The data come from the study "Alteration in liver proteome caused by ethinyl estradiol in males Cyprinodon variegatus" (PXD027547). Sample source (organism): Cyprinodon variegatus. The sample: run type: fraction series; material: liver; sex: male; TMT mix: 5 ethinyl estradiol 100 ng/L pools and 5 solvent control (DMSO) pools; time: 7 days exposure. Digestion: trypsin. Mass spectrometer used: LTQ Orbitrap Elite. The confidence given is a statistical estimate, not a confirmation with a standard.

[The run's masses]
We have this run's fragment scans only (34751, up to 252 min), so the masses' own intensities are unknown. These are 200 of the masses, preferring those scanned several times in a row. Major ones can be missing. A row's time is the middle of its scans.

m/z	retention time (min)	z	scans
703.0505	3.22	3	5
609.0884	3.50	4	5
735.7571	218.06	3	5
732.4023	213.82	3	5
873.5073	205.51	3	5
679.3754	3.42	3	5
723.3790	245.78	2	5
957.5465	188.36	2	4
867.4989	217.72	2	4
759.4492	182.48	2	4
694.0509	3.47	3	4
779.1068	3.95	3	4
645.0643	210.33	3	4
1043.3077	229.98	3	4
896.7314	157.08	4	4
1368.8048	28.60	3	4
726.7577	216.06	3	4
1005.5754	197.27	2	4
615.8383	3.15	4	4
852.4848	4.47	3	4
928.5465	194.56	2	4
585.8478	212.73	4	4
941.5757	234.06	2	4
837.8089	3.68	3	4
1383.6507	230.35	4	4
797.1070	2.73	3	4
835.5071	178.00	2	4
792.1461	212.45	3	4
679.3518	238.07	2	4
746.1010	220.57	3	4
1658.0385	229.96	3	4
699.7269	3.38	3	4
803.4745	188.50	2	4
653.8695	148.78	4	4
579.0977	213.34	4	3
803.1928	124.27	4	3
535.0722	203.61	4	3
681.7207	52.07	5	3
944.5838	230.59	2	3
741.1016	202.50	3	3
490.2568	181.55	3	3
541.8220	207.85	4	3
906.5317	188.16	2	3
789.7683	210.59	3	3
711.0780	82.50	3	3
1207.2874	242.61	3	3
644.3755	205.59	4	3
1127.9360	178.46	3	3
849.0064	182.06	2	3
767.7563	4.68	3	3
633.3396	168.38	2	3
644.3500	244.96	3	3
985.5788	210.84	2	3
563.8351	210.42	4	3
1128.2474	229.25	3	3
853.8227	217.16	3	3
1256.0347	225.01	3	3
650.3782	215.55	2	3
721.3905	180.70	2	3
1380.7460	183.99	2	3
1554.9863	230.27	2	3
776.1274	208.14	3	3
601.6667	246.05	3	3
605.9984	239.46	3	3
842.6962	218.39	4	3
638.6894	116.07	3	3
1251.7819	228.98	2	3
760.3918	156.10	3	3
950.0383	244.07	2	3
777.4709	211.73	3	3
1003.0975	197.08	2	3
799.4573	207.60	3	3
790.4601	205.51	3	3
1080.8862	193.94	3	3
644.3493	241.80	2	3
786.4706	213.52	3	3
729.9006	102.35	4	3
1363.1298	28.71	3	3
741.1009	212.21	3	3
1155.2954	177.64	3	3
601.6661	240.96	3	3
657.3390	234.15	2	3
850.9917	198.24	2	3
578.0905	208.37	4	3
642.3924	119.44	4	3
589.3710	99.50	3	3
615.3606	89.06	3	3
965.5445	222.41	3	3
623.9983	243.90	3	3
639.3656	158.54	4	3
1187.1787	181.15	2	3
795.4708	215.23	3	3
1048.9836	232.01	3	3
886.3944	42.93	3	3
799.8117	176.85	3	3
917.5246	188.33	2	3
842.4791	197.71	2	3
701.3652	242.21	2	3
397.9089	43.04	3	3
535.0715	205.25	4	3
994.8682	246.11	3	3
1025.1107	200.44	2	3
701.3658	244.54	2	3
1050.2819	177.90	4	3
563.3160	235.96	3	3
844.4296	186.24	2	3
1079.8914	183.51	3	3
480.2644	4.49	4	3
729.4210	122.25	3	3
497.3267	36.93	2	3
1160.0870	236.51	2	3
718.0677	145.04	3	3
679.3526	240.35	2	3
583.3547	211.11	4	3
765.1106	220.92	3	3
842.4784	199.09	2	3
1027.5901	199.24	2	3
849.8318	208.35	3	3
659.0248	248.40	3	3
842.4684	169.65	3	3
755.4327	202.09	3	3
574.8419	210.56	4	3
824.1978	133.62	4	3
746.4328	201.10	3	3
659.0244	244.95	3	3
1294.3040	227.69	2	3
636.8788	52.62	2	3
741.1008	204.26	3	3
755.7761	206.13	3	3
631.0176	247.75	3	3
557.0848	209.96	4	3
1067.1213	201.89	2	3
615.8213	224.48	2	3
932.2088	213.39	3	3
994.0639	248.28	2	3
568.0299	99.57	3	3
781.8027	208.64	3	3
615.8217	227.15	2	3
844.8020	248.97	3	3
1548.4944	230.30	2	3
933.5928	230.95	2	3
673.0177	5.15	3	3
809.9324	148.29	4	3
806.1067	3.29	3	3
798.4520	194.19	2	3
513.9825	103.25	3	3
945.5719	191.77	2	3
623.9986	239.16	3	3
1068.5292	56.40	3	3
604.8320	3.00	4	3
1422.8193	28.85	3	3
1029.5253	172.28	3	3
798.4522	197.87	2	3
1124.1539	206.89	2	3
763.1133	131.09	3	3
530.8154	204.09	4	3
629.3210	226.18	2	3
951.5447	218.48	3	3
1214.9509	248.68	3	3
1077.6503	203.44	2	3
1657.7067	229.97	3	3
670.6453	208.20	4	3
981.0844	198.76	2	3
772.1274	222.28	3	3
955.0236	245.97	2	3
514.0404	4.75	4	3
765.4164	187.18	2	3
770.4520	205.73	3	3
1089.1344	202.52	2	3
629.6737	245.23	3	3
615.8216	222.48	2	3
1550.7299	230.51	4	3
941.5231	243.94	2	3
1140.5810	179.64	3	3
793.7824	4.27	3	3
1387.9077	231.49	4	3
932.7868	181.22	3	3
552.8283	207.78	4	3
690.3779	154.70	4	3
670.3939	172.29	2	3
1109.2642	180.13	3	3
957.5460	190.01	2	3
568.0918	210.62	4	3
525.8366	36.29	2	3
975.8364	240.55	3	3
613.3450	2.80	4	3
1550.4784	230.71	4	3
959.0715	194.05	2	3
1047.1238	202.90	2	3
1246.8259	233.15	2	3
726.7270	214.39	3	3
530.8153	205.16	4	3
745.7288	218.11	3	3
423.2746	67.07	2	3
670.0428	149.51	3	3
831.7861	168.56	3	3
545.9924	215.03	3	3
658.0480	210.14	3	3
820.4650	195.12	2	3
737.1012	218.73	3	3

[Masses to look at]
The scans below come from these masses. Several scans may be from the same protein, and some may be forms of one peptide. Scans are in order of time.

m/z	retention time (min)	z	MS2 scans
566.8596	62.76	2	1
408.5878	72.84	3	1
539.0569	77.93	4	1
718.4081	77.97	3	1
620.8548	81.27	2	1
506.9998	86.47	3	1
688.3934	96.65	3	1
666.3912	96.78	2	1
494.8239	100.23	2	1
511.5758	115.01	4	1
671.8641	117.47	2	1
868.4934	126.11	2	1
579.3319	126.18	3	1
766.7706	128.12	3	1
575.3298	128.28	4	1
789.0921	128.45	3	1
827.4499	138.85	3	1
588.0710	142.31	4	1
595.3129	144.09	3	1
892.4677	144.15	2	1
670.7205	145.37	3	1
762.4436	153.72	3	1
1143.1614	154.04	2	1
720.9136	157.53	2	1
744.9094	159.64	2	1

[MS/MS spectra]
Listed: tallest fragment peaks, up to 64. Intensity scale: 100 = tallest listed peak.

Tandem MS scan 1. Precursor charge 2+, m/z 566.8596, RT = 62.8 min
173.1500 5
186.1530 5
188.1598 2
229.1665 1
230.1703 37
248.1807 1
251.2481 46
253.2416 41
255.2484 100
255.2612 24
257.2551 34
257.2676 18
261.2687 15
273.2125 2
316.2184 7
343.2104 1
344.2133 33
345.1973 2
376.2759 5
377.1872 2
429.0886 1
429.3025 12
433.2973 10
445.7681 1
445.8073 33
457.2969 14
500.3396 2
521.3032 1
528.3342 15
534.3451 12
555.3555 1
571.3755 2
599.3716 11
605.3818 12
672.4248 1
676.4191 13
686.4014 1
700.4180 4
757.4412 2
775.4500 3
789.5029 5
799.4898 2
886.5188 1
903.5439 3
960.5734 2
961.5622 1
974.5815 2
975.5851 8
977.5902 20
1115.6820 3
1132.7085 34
Fragment matches:
mz,ion
230.1703,intact tag
1132.7085,prec
344.2133,b1
528.3342,b3
457.2969,b2
676.4191,y5
429.3025,a2
605.3818,y4
534.3451,y3
599.3716,b4
433.2973,y2
316.2184,a1
789.5029,y6
376.2759,y1
700.4180,b5
571.3755,a4
757.4412,b6
500.3396,a3
672.4248,a5
Candidate: [+229.1629]-NIAATGK[+229.1629]
Certainty: secure, 99%
Competing matches: n/a
From: Alpha-1,4 glucan phosphorylase (A0A3Q2CIL7)

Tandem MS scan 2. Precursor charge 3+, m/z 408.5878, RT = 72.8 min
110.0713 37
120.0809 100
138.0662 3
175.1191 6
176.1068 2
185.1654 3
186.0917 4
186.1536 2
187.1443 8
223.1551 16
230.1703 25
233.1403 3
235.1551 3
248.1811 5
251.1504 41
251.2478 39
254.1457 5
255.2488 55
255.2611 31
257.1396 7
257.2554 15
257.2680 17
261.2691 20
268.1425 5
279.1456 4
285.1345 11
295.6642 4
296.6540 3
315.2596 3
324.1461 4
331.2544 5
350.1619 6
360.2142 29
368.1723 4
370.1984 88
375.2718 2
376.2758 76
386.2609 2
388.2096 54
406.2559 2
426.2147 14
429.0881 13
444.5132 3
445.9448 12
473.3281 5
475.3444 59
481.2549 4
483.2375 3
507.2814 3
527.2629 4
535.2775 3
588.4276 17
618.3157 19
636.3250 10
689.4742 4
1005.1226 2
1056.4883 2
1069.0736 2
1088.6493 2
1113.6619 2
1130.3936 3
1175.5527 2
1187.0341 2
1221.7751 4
Fragment matches:
mz,ion
120.0809,Imm-F
370.1984,b3-H2O
376.2758,y1
475.3444,y2
388.2096,b3
251.1504,b2
110.0713,Imm-H
360.2142,a3
230.1703,intact tag
618.3157,b5-H2O
588.4276,y3
223.1551,a2
285.1345,internal HF
636.3250,b5
257.1396,internal HF-CO
268.1425,b4^2+
689.4742,y4
535.2775,b4
233.1403,b2-H2O
507.2814,a4
Candidate: HLHFTLVK[+229.1629]
Certainty: secure, 99%
Competing matches: n/a
From: Alpha-1,4 glucan phosphorylase (A0A3Q2CIL7)

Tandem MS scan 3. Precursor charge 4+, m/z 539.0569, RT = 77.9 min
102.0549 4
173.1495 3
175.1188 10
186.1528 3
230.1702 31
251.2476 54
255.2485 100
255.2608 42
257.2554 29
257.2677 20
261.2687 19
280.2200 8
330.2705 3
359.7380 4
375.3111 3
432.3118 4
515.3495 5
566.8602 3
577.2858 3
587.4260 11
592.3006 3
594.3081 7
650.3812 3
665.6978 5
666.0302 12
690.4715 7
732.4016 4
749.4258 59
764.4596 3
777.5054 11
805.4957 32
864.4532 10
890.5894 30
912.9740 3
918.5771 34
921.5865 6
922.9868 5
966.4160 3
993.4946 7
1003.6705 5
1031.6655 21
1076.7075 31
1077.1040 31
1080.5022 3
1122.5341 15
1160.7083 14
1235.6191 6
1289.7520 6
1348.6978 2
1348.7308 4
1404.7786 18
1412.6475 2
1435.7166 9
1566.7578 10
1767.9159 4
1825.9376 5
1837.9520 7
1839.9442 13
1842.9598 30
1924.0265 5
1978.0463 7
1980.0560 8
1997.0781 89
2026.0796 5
Fragment matches:
mz,ion
749.4258,y4
918.5771,b4
805.4957,b3
230.1702,intact tag
1077.1040,prec^2+
890.5894,a4
1031.6655,b5
1404.7786,b8
1122.5341,y7
1160.7083,b6
587.4260,b1
777.5054,a3
864.4532,y5
1566.7578,y11
175.1188,y1
1435.7166,y10
993.4946,y6
690.4715,a2
1235.6191,y8
1289.7520,b7
1003.6705,a5
515.3495,y2-NH3
732.4016,y4-NH3
102.0549,Imm-E
359.7380,b2^2+
1348.6978,y9
Candidate: [+229.1629]-K[+229.1629]MSLIEEDGC[+57.0215]K[+229.1629]R
Certainty: secure, 99%
Competing matches: n/a
From: Alpha-1,4 glucan phosphorylase (A0A3Q2CIL7)

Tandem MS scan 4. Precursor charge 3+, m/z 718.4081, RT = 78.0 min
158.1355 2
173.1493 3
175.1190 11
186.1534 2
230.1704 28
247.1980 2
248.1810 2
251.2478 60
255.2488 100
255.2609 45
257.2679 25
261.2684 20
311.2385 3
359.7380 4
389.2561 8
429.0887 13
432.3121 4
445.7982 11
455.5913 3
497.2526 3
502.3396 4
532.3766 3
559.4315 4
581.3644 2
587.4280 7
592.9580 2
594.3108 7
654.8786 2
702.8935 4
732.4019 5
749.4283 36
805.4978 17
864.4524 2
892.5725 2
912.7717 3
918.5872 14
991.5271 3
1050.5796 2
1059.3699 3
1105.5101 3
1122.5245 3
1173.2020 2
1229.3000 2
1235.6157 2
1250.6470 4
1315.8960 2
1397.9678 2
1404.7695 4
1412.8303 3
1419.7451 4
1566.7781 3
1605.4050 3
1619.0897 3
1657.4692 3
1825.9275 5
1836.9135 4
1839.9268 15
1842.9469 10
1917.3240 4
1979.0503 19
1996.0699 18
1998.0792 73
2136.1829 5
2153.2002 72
Same neutral mass as scan 3, in a different charge state and at about the same time. Shared peaks include scan 3's b3, b4, b8, y1, y4, y5, y8 and y11.
Fragment matches:
mz,ion
2153.2002,prec
749.4283,y4
230.1704,intact tag
805.4978,b3
918.5872,b4
175.1190,y1
587.4280,b1
732.4019,y4-NH3
702.8935,b8^2+
1404.7695,b8
559.4315,a1
359.7380,b2^2+
1105.5101,y7-NH3
532.3766,y2
497.2526,y6^2+
1566.7781,y11
1235.6157,y8
864.4524,y5
Candidate: [+229.1629]-K[+229.1629]MSLIEEDGC[+57.0215]K[+229.1629]R
Certainty: secure, 99%
Competing matches: n/a
From: Alpha-1,4 glucan phosphorylase (A0A3Q2CIL7)

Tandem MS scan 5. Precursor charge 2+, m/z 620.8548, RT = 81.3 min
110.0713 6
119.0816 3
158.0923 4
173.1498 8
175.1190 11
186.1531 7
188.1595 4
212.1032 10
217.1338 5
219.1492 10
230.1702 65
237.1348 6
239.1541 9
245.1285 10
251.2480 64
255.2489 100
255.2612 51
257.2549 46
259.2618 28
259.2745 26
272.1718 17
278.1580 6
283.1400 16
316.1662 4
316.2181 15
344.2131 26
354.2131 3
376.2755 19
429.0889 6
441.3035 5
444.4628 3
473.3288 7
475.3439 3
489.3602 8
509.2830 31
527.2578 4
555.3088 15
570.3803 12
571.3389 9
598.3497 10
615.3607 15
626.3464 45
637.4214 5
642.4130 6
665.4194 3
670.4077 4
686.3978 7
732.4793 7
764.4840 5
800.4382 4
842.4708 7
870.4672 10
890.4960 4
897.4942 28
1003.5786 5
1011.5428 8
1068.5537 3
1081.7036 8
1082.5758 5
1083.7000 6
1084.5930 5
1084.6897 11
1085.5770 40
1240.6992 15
Fragment matches:
mz,ion
230.1702,intact tag
626.3464,b4
897.4942,y8
344.2131,b1
272.1718,y2
283.1400,internal PNA
316.2181,a1
1240.6992,prec
555.3088,b3
615.3607,y5
175.1190,y1
870.4672,b6
598.3497,a4
686.3978,y6
842.4708,a6
800.4382,y7
316.1662,internal APF
158.0923,y1-NH3
527.2578,internal PNAPF
354.2131,y3-NH3
Candidate: [+229.1629]-NPNAPFVPR
Certainty: secure, 99%
Competing matches: n/a
From: Alpha-1,4 glucan phosphorylase (A0A3Q2CIL7)

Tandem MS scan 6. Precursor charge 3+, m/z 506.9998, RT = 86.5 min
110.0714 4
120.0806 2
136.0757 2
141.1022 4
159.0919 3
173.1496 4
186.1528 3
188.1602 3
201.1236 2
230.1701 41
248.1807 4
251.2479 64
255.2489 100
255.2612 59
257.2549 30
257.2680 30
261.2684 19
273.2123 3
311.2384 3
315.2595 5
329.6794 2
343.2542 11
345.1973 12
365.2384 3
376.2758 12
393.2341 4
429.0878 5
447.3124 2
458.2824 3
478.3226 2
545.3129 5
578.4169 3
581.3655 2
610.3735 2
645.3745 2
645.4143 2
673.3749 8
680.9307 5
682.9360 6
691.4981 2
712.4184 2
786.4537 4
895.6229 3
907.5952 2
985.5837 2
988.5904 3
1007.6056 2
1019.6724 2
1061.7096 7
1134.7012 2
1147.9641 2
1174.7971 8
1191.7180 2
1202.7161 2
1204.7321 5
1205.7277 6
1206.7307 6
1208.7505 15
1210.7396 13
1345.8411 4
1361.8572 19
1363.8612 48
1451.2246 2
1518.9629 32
Fragment matches:
mz,ion
230.1701,intact tag
376.2758,y1
345.1973,b1
1174.7971,y6
673.3749,b4
1061.7096,y5
545.3129,b3
786.4537,b5
458.2824,b2
645.3745,a4
Candidate: [+229.1629]-DLSQLK[+229.1629]K[+229.1629]
Certainty: probable, 90%
Competing matches: n/a
From: Alpha-1,4 glucan phosphorylase (A0A3Q2CIL7)

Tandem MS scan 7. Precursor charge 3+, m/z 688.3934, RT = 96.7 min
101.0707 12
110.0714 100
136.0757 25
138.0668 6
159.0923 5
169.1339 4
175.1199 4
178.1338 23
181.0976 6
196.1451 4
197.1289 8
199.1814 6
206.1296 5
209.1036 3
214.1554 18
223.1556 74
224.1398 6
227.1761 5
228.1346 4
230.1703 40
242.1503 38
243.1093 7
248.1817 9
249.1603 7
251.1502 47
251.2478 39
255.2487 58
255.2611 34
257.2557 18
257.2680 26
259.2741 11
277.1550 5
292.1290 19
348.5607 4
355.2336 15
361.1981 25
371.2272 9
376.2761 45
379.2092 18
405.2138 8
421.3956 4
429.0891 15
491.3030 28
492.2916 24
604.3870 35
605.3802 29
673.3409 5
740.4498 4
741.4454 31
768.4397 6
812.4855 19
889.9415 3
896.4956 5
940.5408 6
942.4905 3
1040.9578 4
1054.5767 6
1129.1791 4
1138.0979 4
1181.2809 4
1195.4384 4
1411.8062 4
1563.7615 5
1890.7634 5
Fragment matches:
mz,ion
110.0714,Imm-H
223.1556,a2
251.1502,b2
376.2761,y1
230.1703,intact tag
242.1503,internal LQ
604.3870,y3
741.4454,y4
605.3802,b5
491.3030,y2
136.0757,Imm-Y
361.1981,b3-H2O
492.2916,b4
812.4855,y5
292.1290,internal YQ
379.2092,b3
214.1554,internal LQ-CO
355.2336,internal LQI
101.0707,Imm-Q
371.2272,y4^2+
405.2138,internal IYQ
249.1603,internal IY-CO
243.1093,internal NQ
768.4397,b6
940.5408,y6
199.1814,internal II-CO
1054.5767,y7
227.1761,internal II
896.4956,b7
277.1550,internal IY
740.4498,a6
228.1346,internal IN
209.1036,internal AH
Candidate: HLQIIYQINQAHLDK[+229.1629]
Certainty: secure, 99%
Competing matches: n/a
From: Alpha-1,4 glucan phosphorylase (A0A3Q2CIL7)

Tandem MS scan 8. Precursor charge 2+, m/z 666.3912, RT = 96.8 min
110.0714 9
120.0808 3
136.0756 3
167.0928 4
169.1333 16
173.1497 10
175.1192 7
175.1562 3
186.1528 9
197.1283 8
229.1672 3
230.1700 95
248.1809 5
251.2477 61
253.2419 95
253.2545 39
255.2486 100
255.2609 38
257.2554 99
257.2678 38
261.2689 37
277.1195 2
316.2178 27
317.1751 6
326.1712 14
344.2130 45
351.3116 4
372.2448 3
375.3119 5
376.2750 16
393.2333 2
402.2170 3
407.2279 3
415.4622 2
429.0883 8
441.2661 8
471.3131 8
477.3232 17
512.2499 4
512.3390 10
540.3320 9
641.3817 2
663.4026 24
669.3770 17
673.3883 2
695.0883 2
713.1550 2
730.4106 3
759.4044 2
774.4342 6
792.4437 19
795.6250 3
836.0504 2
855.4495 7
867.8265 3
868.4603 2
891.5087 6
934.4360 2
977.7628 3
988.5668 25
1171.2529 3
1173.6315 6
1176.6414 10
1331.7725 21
Fragment matches:
mz,ion
230.1700,intact tag
344.2130,b1
316.2178,a1
988.5668,y6
663.4026,y3
1331.7725,prec
792.4437,y4
477.3232,y2
669.3770,b4
376.2750,y1
326.1712,internal PVE
512.3390,a3
540.3320,b3
441.2661,b2
855.4495,b5
774.4342,y4-H2O
891.5087,y5
512.2499,internal PVEW
641.3817,a4
Candidate: [+229.1629]-NPVEWTK[+229.1629]
Certainty: secure, 99%
Competing matches: n/a
From: Alpha-1,4 glucan phosphorylase (A0A3Q2CIL7)

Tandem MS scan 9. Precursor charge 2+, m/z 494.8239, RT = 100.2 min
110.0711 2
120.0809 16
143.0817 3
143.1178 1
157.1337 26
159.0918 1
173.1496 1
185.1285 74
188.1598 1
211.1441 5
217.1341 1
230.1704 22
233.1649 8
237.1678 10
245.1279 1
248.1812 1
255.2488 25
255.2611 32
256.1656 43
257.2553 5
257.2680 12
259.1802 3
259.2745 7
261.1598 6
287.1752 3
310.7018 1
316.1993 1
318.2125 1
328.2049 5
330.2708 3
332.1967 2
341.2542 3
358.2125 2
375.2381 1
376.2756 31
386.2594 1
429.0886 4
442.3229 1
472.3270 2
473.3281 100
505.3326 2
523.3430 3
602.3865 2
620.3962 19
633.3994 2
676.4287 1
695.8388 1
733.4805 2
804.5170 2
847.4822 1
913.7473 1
Fragment matches:
mz,ion
473.3281,y2
185.1285,b2
256.1656,b3
376.2756,y1
157.1337,a2
230.1704,intact tag
620.3962,y3
120.0809,Imm-F
233.1649,internal LF-CO
261.1598,internal LF
143.0817,internal AA
332.1967,internal ALF
358.2125,internal LFP
733.4805,y4
602.3865,y3-H2O
804.5170,y5
245.1279,internal FP
217.1341,internal FP-CO
Candidate: IAALFPK[+229.1629]
Certainty: secure, 98%
Competing matches: n/a
From: Alpha-1,4 glucan phosphorylase (A0A3Q2CIL7)

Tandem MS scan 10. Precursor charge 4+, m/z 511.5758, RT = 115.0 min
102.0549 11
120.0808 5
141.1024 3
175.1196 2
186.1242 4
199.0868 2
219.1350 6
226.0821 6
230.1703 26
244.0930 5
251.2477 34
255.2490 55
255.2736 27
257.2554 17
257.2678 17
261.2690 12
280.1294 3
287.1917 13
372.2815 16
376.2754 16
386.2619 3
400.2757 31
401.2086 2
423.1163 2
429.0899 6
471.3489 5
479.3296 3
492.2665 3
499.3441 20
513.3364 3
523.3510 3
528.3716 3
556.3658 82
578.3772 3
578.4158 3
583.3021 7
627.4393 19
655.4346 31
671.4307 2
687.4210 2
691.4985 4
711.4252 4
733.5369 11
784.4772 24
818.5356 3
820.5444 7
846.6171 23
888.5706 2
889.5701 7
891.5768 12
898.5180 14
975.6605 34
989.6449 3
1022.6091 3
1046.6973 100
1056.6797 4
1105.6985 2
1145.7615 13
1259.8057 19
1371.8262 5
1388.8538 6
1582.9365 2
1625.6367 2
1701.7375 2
Fragment matches:
mz,ion
1046.6973,y5
556.3658,b4
975.6605,y4
655.4346,b5
400.2757,b2
230.1703,intact tag
784.4772,b6
846.6171,y3
499.3441,b3
1259.8057,y7
627.4393,a5
372.2815,a2
376.2754,y1
898.5180,b7
287.1917,b1
1145.7615,y6
102.0549,Imm-E
733.5369,y2
1388.8538,y8
226.0821,internal EN-H2O
1371.8262,y8-NH3
244.0930,internal EN
471.3489,a3
479.3296,y4-H2O^2+
528.3716,a4
671.4307,internal AELK[+229.1629]
Candidate: [+229.1629]-GIVGVENVAELK[+229.1629]K[+229.1629]
Certainty: secure, 99%
Competing matches: n/a
From: Alpha-1,4 glucan phosphorylase (A0A3Q2CIL7)

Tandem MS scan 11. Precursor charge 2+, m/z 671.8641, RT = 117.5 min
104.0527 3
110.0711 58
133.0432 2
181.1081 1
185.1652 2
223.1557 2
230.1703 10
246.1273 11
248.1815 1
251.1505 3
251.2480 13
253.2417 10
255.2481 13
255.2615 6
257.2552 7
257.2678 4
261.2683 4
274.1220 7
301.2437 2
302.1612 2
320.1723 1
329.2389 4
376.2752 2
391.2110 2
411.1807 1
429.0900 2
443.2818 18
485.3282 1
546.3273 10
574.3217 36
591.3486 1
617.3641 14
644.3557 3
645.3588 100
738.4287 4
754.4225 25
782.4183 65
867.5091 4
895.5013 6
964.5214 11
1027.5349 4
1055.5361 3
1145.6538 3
Fragment matches:
mz,ion
645.3588,b4
782.4183,b5
110.0711,Imm-H
574.3217,b3
754.4225,a5
443.2818,b2
617.3641,a4
246.1273,internal LC[+57.0215]-CO
230.1703,intact tag
546.3273,a3
274.1220,internal LC[+57.0215]
895.5013,b6
329.2389,b1
1027.5349,a7
867.5091,a6
251.1505,internal HL
104.0527,Imm-M
1055.5361,b7
301.2437,a1
133.0432,Imm-C(cam)
223.1557,internal HL-CO
411.1807,internal HLC[+57.0215]
Candidate: [+229.1629]-VNMAHLC[+57.0215]IVG
Certainty: secure, 99%
Competing matches: n/a
From: Alpha-1,4 glucan phosphorylase (A0A3Q2CIL7)

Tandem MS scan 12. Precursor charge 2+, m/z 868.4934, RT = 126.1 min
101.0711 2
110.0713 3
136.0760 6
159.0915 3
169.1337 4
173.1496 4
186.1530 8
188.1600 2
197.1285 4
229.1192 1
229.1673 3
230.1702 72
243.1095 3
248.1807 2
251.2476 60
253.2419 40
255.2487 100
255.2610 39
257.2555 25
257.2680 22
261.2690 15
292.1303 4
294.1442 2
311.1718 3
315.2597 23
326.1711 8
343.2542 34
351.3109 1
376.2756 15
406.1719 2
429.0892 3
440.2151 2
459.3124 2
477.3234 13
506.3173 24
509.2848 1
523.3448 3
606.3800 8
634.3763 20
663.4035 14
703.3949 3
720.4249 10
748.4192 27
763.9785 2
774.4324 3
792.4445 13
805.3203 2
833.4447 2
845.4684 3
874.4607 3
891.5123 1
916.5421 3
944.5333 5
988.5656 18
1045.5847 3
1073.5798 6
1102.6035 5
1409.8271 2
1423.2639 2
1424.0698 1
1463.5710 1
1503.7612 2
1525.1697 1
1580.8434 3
Compared with scan 8, the neutral mass is about 404.20 Da heavier. Shared peaks include scan 8's y1, y2, y3, y4, y5 and y6. Shifted by that mass: that scan's b1 to 748.4192 (b4 here), b2 to 845.4684 (b5 here), b3 to 944.5333 (b6 here), b4 to 1073.5798 (b7 here).
Fragment matches:
mz,ion
230.1702,intact tag
343.2542,b1
748.4192,b4
506.3173,b2
315.2597,a1
634.3763,b3
988.5656,y6
376.2756,y1
663.4035,y3
792.4445,y4
477.3234,y2
720.4249,a4
606.3800,a3
326.1711,internal PVE
1073.5798,b7
136.0760,Imm-Y
1102.6035,y7
944.5333,b6
159.0915,Imm-W
916.5421,a6
1045.5847,a7
774.4324,y4-H2O
845.4684,b5
311.1718,internal NPV
440.2151,internal NPVE
459.3124,y2-H2O
101.0711,Imm-Q
406.1719,internal YQN
891.5123,y5
Candidate: [+229.1629]-LYQNPVEWTK[+229.1629]
Certainty: secure, 99%
Competing matches: n/a
From: Alpha-1,4 glucan phosphorylase (A0A3Q2CIL7)

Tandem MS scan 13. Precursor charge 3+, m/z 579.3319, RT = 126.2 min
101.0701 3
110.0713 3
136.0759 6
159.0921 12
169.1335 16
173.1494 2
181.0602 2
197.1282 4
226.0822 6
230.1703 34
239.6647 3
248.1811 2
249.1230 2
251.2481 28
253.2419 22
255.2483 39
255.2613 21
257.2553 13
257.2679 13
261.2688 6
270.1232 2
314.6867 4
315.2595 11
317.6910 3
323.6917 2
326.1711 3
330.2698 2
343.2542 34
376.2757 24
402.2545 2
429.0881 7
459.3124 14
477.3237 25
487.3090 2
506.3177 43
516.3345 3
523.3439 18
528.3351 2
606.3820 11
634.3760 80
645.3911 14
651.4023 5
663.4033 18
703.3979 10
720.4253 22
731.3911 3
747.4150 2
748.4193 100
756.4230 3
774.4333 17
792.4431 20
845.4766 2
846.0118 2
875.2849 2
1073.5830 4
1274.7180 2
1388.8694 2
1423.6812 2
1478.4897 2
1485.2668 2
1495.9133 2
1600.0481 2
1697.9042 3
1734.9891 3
Same neutral mass as scan 12, at another charge and at about the same time. Recurring here: that scan's b3, b4, b5, b7, y1, y2, y3 and y4.
Fragment matches:
mz,ion
748.4193,b4
634.3760,b3
506.3177,b2
230.1703,intact tag
343.2542,b1
477.3237,y2
376.2757,y1
720.4253,a4
792.4431,y4
663.4033,y3
774.4333,y4-H2O
169.1335,internal PV-CO
459.3124,y2-H2O
645.3911,y3-H2O
159.0921,Imm-W
315.2595,a1
606.3820,a3
136.0759,Imm-Y
197.1282,internal PV
1073.5830,b7
101.0701,Imm-Q
731.3911,b4-NH3
326.1711,internal PVE
323.6917,y3-NH3^2+
845.4766,b5
Candidate: [+229.1629]-LYQNPVEWTK[+229.1629]
Certainty: secure, 99%
Competing matches: n/a
From: Alpha-1,4 glucan phosphorylase (A0A3Q2CIL7)

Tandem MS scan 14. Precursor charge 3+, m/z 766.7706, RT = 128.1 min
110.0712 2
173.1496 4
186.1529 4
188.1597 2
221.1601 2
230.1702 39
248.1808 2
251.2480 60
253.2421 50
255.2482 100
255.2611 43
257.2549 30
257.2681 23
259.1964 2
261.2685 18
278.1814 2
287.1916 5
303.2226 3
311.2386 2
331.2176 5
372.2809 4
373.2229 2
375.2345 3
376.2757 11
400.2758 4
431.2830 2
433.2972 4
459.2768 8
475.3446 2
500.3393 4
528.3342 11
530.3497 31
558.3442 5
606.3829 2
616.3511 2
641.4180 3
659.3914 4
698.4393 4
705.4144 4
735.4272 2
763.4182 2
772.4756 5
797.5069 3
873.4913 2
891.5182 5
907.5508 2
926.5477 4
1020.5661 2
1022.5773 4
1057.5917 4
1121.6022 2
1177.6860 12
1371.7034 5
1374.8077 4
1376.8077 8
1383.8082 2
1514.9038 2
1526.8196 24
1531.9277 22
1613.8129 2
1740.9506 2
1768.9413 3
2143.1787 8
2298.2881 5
Fragment matches:
mz,ion
230.1702,intact tag
530.3497,y3
1526.8196,b9
1177.6860,b6
376.2757,y1
459.2768,b2
558.3442,b3
2298.2881,prec
331.2176,b1
772.4756,y5
705.4144,b4
659.3914,y4
433.2972,y2
303.2226,a1
1768.9413,b11
1121.6022,y8
1740.9506,y11
431.2830,a2
Candidate: [+229.1629]-TQVFK[+229.1629]DFSDLEPGK[+229.1629]
Certainty: secure, 99%
Competing matches: n/a
From: Alpha-1,4 glucan phosphorylase (A0A3Q2CIL7)
Likely also present: [+229.1629]-GLQIGVEMVK[+229.1629] (2+, m/z 766.47): b2 400.2758, y2 475.3446, b3 528.3342, y3 606.3829, b4 641.4180, b5 698.4393, y4 735.4272, b6 797.5069, y6 891.5182, b7 926.5477, b8 1057.5917

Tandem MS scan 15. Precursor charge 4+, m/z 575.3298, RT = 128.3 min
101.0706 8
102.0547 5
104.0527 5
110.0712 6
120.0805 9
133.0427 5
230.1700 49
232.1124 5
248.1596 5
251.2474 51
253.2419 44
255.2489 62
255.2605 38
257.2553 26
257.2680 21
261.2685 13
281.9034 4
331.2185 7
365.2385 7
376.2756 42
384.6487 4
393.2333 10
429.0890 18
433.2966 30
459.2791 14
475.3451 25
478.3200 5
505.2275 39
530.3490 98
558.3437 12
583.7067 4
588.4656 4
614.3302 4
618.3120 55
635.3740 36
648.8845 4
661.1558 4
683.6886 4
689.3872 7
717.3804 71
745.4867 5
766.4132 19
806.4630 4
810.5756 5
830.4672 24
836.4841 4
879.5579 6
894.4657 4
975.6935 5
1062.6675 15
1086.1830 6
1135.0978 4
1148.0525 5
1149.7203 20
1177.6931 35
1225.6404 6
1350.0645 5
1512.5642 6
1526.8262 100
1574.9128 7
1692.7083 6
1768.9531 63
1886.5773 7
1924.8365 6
Same neutral mass as scan 14, in a different charge state and at about the same time. The peaks in common include that scan's b2, b3, b6, b9, b11, y1, y2 and y3.
Fragment matches:
mz,ion
1526.8262,b9
530.3490,y3
1768.9531,b11
230.1700,intact tag
376.2756,y1
1177.6931,b6
433.2966,y2
1062.6675,b5
459.2791,b2
558.3437,b3
120.0805,Imm-F
101.0706,Imm-Q
331.2185,b1
102.0547,Imm-E
Candidate: [+229.1629]-TQVFK[+229.1629]DFSDLEPGK[+229.1629]
Certainty: secure, 99%
Competing matches: n/a
From: Alpha-1,4 glucan phosphorylase (A0A3Q2CIL7)

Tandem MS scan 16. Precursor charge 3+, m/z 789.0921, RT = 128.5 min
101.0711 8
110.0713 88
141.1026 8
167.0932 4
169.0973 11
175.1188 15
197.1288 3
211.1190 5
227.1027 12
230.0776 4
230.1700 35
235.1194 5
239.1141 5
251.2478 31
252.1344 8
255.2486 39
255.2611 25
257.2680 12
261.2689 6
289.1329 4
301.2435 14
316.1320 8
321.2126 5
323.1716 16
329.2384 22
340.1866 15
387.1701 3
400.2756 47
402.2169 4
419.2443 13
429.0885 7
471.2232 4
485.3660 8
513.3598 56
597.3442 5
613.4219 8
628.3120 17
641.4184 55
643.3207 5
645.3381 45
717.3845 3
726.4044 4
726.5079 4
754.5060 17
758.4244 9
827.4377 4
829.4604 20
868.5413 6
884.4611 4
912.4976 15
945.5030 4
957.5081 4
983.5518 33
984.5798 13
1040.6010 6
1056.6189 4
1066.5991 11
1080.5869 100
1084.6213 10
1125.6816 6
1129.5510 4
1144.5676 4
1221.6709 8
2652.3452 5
Fragment matches:
mz,ion
1080.5869,y10-CH4SO
110.0713,Imm-H
513.3598,b3
641.4184,b4
400.2756,b2
645.3381,y5
230.1700,intact tag
329.2384,b1
829.4604,y7
628.3120,y5-NH3
754.5060,b5
323.1716,y5^2+
912.4976,y8-CH4SO
340.1866,internal IPE
175.1188,y1
301.2435,a1
419.2443,y3
227.1027,internal PE
169.0973,internal PA
1066.5991,b8-H2O
1084.6213,b8
758.4244,y6
101.0711,Imm-Q
1221.6709,b9
485.3660,a3
316.1320,internal PAM[+15.9949]
141.1026,internal PA-CO
613.4219,a4
868.5413,b6
235.1194,internal HP
211.1190,internal TH-CO
239.1141,internal TH
230.0776,internal ND
402.2169,y3-NH3
471.2232,internal QLND
1056.6189,a8
289.1329,y2-NH3
726.5079,a5
387.1701,internal PAM[+15.9949]A
Candidate: [+229.1629]-VAIQLNDTHPAM[+15.9949]AIPELMR
Certainty: secure, 99%
Competing matches: n/a
From: Alpha-1,4 glucan phosphorylase (A0A3Q2CIL7)

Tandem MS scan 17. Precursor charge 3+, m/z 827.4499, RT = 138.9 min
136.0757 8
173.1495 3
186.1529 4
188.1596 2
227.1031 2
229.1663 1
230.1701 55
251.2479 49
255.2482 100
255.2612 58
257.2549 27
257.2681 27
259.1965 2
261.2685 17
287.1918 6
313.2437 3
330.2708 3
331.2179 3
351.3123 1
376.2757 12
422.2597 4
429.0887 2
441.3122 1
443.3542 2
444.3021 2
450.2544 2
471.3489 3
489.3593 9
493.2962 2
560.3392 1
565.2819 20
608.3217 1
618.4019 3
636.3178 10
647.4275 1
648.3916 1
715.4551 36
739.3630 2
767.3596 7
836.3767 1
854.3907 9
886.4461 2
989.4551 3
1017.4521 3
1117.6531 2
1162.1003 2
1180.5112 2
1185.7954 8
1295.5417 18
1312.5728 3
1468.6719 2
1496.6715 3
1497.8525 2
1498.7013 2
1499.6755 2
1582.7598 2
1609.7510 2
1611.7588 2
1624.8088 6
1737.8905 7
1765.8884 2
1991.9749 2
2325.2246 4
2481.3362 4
Fragment matches:
mz,ion
230.1701,intact tag
715.4551,y4
565.2819,b3
1295.5417,b9
376.2757,y1
636.3178,b4
854.3907,b6
489.3593,y2
136.0757,Imm-Y
1185.7954,y6
1737.8905,a11
767.3596,b5
287.1918,b1
422.2597,a2
471.3489,y2-H2O
989.4551,a7
618.4019,y3
1017.4521,b7
1765.8884,b11
739.3630,a5
450.2544,b2
1180.5112,b8
1991.9749,b13
259.1965,a1
836.3767,b6-H2O
608.3217,a4
Candidate: [+229.1629]-GYDAMSYYDK[+229.1629]IPELK[+229.1629]
Certainty: secure, 99%
Competing matches: n/a
From: Alpha-1,4 glucan phosphorylase (A0A3Q2CIL7)

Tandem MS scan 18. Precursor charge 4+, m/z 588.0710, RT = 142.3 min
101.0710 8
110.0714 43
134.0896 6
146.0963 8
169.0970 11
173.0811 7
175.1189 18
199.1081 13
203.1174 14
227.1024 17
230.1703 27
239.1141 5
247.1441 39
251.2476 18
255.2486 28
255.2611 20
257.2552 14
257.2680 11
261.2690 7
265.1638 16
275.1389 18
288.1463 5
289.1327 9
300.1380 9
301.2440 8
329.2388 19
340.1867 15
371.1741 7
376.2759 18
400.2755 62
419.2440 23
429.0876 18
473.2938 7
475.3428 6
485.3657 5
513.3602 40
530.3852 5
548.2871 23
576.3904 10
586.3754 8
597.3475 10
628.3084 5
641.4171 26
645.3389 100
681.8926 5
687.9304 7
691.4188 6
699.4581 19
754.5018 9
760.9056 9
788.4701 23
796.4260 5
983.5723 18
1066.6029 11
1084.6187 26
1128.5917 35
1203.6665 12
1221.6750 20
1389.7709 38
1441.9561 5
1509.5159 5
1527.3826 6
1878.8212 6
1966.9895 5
Compared with scan 16, the neutral mass is about 16.00 Da lighter. Recurring here: that scan's b3, b4, b5, b8, b9, y1, y3 and y5.
Fragment matches:
mz,ion
645.3389,y5
400.2755,b2
110.0714,Imm-H
513.3602,b3
1389.7709,b11
1128.5917,y10
230.1703,intact tag
1084.6187,b8
641.4171,b4
419.2440,y3
548.2871,y4
1221.6750,b9
329.2388,b1
175.1189,y1
983.5723,b7
227.1024,internal PE
340.1867,internal IPE
199.1081,internal PE-CO
1203.6665,b9-H2O
169.0970,internal PA
1066.6029,b8-H2O
300.1380,internal PAM
754.5018,b5
289.1327,y2-NH3
760.9056,b12^2+
101.0710,Imm-Q
301.2440,a1
371.1741,internal PAMA
485.3657,a3
239.1141,internal TH
796.4260,b13^2+
288.1463,y2-H2O
628.3084,y5-NH3
Candidate: [+229.1629]-VAIQLNDTHPAMAIPELMR
Certainty: secure, 99%
Competing matches: n/a
From: Alpha-1,4 glucan phosphorylase (A0A3Q2CIL7)

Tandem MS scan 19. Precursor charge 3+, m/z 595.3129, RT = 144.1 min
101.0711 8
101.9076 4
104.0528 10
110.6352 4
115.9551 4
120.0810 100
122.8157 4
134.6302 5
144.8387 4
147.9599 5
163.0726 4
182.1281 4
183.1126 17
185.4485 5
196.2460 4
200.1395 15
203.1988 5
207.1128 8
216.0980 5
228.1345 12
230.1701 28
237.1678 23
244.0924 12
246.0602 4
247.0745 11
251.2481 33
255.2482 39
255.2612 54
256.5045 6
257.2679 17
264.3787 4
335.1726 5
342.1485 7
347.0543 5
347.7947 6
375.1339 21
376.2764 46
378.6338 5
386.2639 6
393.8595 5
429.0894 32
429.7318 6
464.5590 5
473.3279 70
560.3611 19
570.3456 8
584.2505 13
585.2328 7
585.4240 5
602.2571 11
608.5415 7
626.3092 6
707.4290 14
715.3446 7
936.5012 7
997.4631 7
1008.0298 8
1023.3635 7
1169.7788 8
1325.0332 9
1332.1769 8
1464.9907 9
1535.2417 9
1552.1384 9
Fragment matches:
mz,ion
120.0810,Imm-F
473.3279,y2
376.2764,y1
230.1701,intact tag
237.1678,y2^2+
375.1339,internal MDQ
560.3611,y3
200.1395,a2
707.4290,y4
584.2505,b5-H2O
228.1345,b2
244.0924,internal DQ
247.0745,internal MD
602.2571,b5
104.0528,Imm-M
101.0711,a1
585.2328,b5-NH3
342.1485,b3-NH3
715.3446,b6
216.0980,internal ASG
Candidate: QVMDQIASGFFSPK[+229.1629]
Certainty: secure, 99%
Competing matches: n/a
From: Alpha-1,4 glucan phosphorylase (A0A3Q2CIL7)

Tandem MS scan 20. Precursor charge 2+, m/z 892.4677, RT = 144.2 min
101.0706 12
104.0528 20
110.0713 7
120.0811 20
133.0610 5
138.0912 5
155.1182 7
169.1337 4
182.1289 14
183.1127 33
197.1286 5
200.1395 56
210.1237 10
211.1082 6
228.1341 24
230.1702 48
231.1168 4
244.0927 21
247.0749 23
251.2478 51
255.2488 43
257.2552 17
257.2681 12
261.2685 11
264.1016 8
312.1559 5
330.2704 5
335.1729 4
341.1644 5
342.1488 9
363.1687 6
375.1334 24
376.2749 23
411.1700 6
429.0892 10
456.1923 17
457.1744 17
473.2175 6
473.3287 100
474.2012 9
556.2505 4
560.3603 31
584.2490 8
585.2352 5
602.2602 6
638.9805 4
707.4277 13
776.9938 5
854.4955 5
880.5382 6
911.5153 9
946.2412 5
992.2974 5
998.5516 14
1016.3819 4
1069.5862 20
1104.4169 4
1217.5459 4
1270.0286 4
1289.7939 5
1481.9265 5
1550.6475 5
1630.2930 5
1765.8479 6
Same neutral mass as scan 19, at another charge and at about the same time. Recurring here: scan 19's b2, b5, y1, y2, y3 and y4.
Fragment matches:
mz,ion
473.3287,y2
200.1395,a2
230.1702,intact tag
560.3603,y3
228.1341,b2
375.1334,internal MDQ
247.0749,internal MD
376.2749,y1
244.0927,internal DQ
120.0811,Imm-F
104.0528,Imm-M
1069.5862,y8
457.1744,b4-NH3
456.1923,b4-H2O
998.5516,y7
707.4277,y4
101.0706,a1
210.1237,b2-H2O
474.2012,b4
911.5153,y6
342.1488,b3-NH3
584.2490,b5-H2O
211.1082,b2-NH3
363.1687,internal ASGF
602.2602,b5
854.4955,y5
341.1644,b3-H2O
585.2352,b5-NH3
231.1168,internal VM
Candidate: QVMDQIASGFFSPK[+229.1629]
Certainty: secure, 99%
Competing matches: n/a
From: Alpha-1,4 glucan phosphorylase (A0A3Q2CIL7)

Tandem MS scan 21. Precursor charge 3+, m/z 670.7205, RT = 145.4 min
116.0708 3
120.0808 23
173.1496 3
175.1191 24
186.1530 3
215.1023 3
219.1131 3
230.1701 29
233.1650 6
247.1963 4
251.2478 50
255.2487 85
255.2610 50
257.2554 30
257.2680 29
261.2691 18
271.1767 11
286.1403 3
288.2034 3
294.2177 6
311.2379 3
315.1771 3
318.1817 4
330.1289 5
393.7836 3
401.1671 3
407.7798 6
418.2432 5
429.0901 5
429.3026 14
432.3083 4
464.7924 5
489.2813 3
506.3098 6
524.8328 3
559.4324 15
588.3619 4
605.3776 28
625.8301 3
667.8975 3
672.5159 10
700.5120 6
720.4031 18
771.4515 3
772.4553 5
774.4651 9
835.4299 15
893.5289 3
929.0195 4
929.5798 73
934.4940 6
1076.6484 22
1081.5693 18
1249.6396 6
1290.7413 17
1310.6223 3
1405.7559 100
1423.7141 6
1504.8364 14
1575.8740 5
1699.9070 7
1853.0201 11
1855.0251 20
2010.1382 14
Fragment matches:
mz,ion
1405.7559,b8
929.5798,b4
230.1701,intact tag
605.3776,y5
175.1191,y1
120.0808,Imm-F
1076.6484,b5
1081.5693,y9
720.4031,y6
1290.7413,b7
559.4324,a1
835.4299,y7
1504.8364,b9
2010.1382,prec
271.1767,y2-NH3
672.5159,a2
506.3098,y4
934.4940,y8
700.5120,b2
294.2177,b1^2+
1423.7141,y12
407.7798,b3^2+
1575.8740,b10
330.1289,internal VDD
418.2432,y3-NH3
588.3619,b6^2+
318.1817,internal VAF
288.2034,y2
219.1131,internal AF
1310.6223,y11
489.2813,y4-NH3
215.1023,internal VD
286.1403,internal DVA
401.1671,internal DDVA
Candidate: [+229.1629]-K[+229.1629]LNDFVDDVAFIR
Certainty: secure, 99%
Competing matches: n/a
From: Alpha-1,4 glucan phosphorylase (A0A3Q2CIL7)

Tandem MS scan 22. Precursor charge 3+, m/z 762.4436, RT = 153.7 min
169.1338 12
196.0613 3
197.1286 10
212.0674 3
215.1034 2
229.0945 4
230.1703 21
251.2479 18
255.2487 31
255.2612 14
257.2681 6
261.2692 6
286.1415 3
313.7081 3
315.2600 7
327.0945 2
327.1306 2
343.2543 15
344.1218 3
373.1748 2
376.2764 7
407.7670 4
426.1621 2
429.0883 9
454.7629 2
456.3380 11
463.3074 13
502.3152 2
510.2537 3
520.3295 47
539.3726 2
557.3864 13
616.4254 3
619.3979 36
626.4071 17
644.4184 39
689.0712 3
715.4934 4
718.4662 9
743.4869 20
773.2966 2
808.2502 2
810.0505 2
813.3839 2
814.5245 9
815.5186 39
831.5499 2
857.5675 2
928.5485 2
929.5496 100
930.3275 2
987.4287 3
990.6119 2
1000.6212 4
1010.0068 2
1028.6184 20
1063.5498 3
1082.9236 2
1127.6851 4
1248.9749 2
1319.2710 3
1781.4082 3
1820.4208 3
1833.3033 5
Fragment matches:
mz,ion
929.5496,b7
520.3295,y3
815.5186,y6
644.4184,b4
619.3979,y4
230.1703,intact tag
743.4869,b5
1028.6184,b8
626.4071,b4-H2O
343.2543,b1
463.3074,y2
557.3864,b3
169.1338,internal PV-CO
456.3380,b2
197.1286,internal PV
814.5245,b6
718.4662,y5
315.2600,a1
376.2764,y1
1127.6851,b9
229.0945,internal NN
715.4934,a5
1000.6212,a8
344.1218,internal NND
616.4254,a4
286.1415,internal VAD
373.1748,internal SVAD
539.3726,b3-H2O
327.1306,internal NDP
502.3152,y3-H2O
215.1034,internal DV
Candidate: [+229.1629]-LITSVADVVNNDPVVGSK[+229.1629]
Certainty: secure, 99%
Competing matches: n/a
From: Alpha-1,4 glucan phosphorylase (A0A3Q2CIL7)

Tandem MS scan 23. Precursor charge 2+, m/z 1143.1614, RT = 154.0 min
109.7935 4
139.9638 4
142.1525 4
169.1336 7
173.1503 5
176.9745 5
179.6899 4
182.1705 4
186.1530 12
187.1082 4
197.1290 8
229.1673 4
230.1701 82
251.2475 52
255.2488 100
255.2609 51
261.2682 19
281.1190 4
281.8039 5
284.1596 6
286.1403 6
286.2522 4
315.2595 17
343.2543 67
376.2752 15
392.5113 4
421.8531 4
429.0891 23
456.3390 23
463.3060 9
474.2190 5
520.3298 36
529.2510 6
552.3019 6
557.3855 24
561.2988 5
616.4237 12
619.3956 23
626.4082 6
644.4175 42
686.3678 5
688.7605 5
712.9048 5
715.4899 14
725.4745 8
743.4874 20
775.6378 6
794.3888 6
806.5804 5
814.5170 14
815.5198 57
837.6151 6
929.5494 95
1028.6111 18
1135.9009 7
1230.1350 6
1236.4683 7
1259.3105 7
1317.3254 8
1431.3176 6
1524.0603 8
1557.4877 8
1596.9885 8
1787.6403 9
Same neutral mass as scan 22, in a different charge state and at about the same time. The peaks in common include scan 22's b6, b7, b8, y1, y2, y3, y4 and y6.
Fragment matches:
mz,ion
929.5494,b7
230.1701,intact tag
343.2543,b1
815.5198,y6
644.4175,b4
520.3298,y3
557.3855,b3
456.3390,b2
619.3956,y4
743.4874,b5
1028.6111,b8
315.2595,a1
376.2752,y1
814.5170,b6
715.4899,a5
616.4237,a4
463.3060,y2
197.1290,internal PV
725.4745,b5-H2O
169.1336,internal PV-CO
626.4082,b4-H2O
286.1403,internal VAD
187.1082,internal SV
Candidate: [+229.1629]-LITSVADVVNNDPVVGSK[+229.1629]
Certainty: secure, 99%
Competing matches: n/a
From: Alpha-1,4 glucan phosphorylase (A0A3Q2CIL7)

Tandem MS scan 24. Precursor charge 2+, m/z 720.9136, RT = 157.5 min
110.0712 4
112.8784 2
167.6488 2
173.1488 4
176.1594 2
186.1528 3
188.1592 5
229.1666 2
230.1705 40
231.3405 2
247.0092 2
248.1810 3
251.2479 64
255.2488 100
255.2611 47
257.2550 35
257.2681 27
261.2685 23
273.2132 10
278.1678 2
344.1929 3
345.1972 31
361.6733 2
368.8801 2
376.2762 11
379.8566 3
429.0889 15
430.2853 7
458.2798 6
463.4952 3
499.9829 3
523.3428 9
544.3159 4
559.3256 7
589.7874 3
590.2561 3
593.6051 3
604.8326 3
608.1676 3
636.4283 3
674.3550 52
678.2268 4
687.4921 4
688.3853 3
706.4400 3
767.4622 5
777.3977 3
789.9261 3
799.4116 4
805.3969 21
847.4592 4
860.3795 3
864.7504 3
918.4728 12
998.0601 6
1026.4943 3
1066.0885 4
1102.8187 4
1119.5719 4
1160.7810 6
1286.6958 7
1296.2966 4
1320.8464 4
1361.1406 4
Fragment matches:
mz,ion
674.3550,b4
230.1705,intact tag
345.1972,b1
805.3969,b5
918.4728,b6
376.2762,y1
523.3428,y2
430.2853,a2
559.3256,b3
458.2798,b2
767.4622,y4
636.4283,y3
777.3977,a5
Candidate: [+229.1629]-DLTN[+0.9840]MLFK[+229.1629]
Certainty: secure, 99%
Competing matches: n/a
From: Alpha-1,4 glucan phosphorylase (A0A3Q2CIL7)

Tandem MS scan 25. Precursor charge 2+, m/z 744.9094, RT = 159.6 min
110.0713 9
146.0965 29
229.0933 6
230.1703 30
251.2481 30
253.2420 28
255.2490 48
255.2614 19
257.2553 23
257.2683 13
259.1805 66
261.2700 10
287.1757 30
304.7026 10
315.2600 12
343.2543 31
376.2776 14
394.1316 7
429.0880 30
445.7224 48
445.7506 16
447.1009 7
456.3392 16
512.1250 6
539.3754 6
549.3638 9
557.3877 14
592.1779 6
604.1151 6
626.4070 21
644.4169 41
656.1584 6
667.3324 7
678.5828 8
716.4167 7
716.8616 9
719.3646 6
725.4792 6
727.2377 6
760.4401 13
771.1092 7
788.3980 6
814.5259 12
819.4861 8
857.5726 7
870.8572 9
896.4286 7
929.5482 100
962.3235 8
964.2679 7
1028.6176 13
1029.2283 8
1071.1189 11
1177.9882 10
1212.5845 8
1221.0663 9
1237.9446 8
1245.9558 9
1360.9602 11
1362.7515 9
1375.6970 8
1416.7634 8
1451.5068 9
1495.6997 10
Against scan 23, the neutral mass is about 796.50 Da lighter. The peaks in common include scan 23's b1, b2, b3, b4, b6, b7 and b8.
Fragment matches:
mz,ion
929.5482,b7
644.4169,b4
343.2543,b1
230.1703,intact tag
626.4070,b4-H2O
456.3392,b2
557.3877,b3
1028.6176,b8
315.2600,a1
814.5259,b6
725.4792,b5-H2O
539.3754,b3-H2O
Candidate: [+229.1629]-LITSVADVVNND
Certainty: secure, 99%
Competing matches: n/a
From: Alpha-1,4 glucan phosphorylase (A0A3Q2CIL7)

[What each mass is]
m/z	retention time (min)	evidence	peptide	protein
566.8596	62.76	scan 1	[+229.1629]-NIAATGK[+229.1629]	Alpha-1,4 glucan phosphorylase (A0A3Q2CIL7)
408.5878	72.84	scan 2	HLHFTLVK[+229.1629]	Alpha-1,4 glucan phosphorylase (A0A3Q2CIL7)
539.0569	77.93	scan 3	[+229.1629]-K[+229.1629]MSLIEEDGC[+57.0215]K[+229.1629]R	Alpha-1,4 glucan phosphorylase (A0A3Q2CIL7)
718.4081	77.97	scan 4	[+229.1629]-K[+229.1629]MSLIEEDGC[+57.0215]K[+229.1629]R	Alpha-1,4 glucan phosphorylase (A0A3Q2CIL7)
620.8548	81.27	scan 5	[+229.1629]-NPNAPFVPR	Alpha-1,4 glucan phosphorylase (A0A3Q2CIL7)
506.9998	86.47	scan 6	[+229.1629]-DLSQLK[+229.1629]K[+229.1629]	Alpha-1,4 glucan phosphorylase (A0A3Q2CIL7)
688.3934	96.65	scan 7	HLQIIYQINQAHLDK[+229.1629]	Alpha-1,4 glucan phosphorylase (A0A3Q2CIL7)
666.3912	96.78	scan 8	[+229.1629]-NPVEWTK[+229.1629]	Alpha-1,4 glucan phosphorylase (A0A3Q2CIL7)
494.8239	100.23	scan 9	IAALFPK[+229.1629]	Alpha-1,4 glucan phosphorylase (A0A3Q2CIL7)
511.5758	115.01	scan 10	[+229.1629]-GIVGVENVAELK[+229.1629]K[+229.1629]	Alpha-1,4 glucan phosphorylase (A0A3Q2CIL7)
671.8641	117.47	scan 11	[+229.1629]-VNMAHLC[+57.0215]IVG	Alpha-1,4 glucan phosphorylase (A0A3Q2CIL7)
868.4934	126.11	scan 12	[+229.1629]-LYQNPVEWTK[+229.1629]	Alpha-1,4 glucan phosphorylase (A0A3Q2CIL7)
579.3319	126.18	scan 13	[+229.1629]-LYQNPVEWTK[+229.1629]	Alpha-1,4 glucan phosphorylase (A0A3Q2CIL7)
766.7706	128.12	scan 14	[+229.1629]-TQVFK[+229.1629]DFSDLEPGK[+229.1629]	Alpha-1,4 glucan phosphorylase (A0A3Q2CIL7)
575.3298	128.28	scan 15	[+229.1629]-TQVFK[+229.1629]DFSDLEPGK[+229.1629]	Alpha-1,4 glucan phosphorylase (A0A3Q2CIL7)
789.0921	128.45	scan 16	[+229.1629]-VAIQLNDTHPAM[+15.9949]AIPELMR	Alpha-1,4 glucan phosphorylase (A0A3Q2CIL7)
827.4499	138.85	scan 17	[+229.1629]-GYDAMSYYDK[+229.1629]IPELK[+229.1629]	Alpha-1,4 glucan phosphorylase (A0A3Q2CIL7)
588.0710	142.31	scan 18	[+229.1629]-VAIQLNDTHPAMAIPELMR	Alpha-1,4 glucan phosphorylase (A0A3Q2CIL7)
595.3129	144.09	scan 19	QVMDQIASGFFSPK[+229.1629]	Alpha-1,4 glucan phosphorylase (A0A3Q2CIL7)
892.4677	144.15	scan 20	QVMDQIASGFFSPK[+229.1629]	Alpha-1,4 glucan phosphorylase (A0A3Q2CIL7)
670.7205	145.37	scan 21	[+229.1629]-K[+229.1629]LNDFVDDVAFIR	Alpha-1,4 glucan phosphorylase (A0A3Q2CIL7)
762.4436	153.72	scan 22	[+229.1629]-LITSVADVVNNDPVVGSK[+229.1629]	Alpha-1,4 glucan phosphorylase (A0A3Q2CIL7)
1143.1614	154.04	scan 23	[+229.1629]-LITSVADVVNNDPVVGSK[+229.1629]	Alpha-1,4 glucan phosphorylase (A0A3Q2CIL7)
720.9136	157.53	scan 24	[+229.1629]-DLTN[+0.9840]MLFK[+229.1629]	Alpha-1,4 glucan phosphorylase (A0A3Q2CIL7)
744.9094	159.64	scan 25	[+229.1629]-LITSVADVVNND	Alpha-1,4 glucan phosphorylase (A0A3Q2CIL7)

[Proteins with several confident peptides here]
- Scans 1, 2, 3, 4, 5, 6, 7, 8, 9, 10, 11, 12, 13, 14, 15, 16, 17, 18, 19, 20, 21, 22, 23, 24 and 25: 19 peptides of Alpha-1,4 glucan phosphorylase (A0A3Q2CIL7). These scans cover residues 63-75, 80-87, 377-395, 443-464, 471-492, 509-522, 558-576, 637-645, 666-683, 769-797, 804-811, 834-843 and 848-854 of its 898 residues.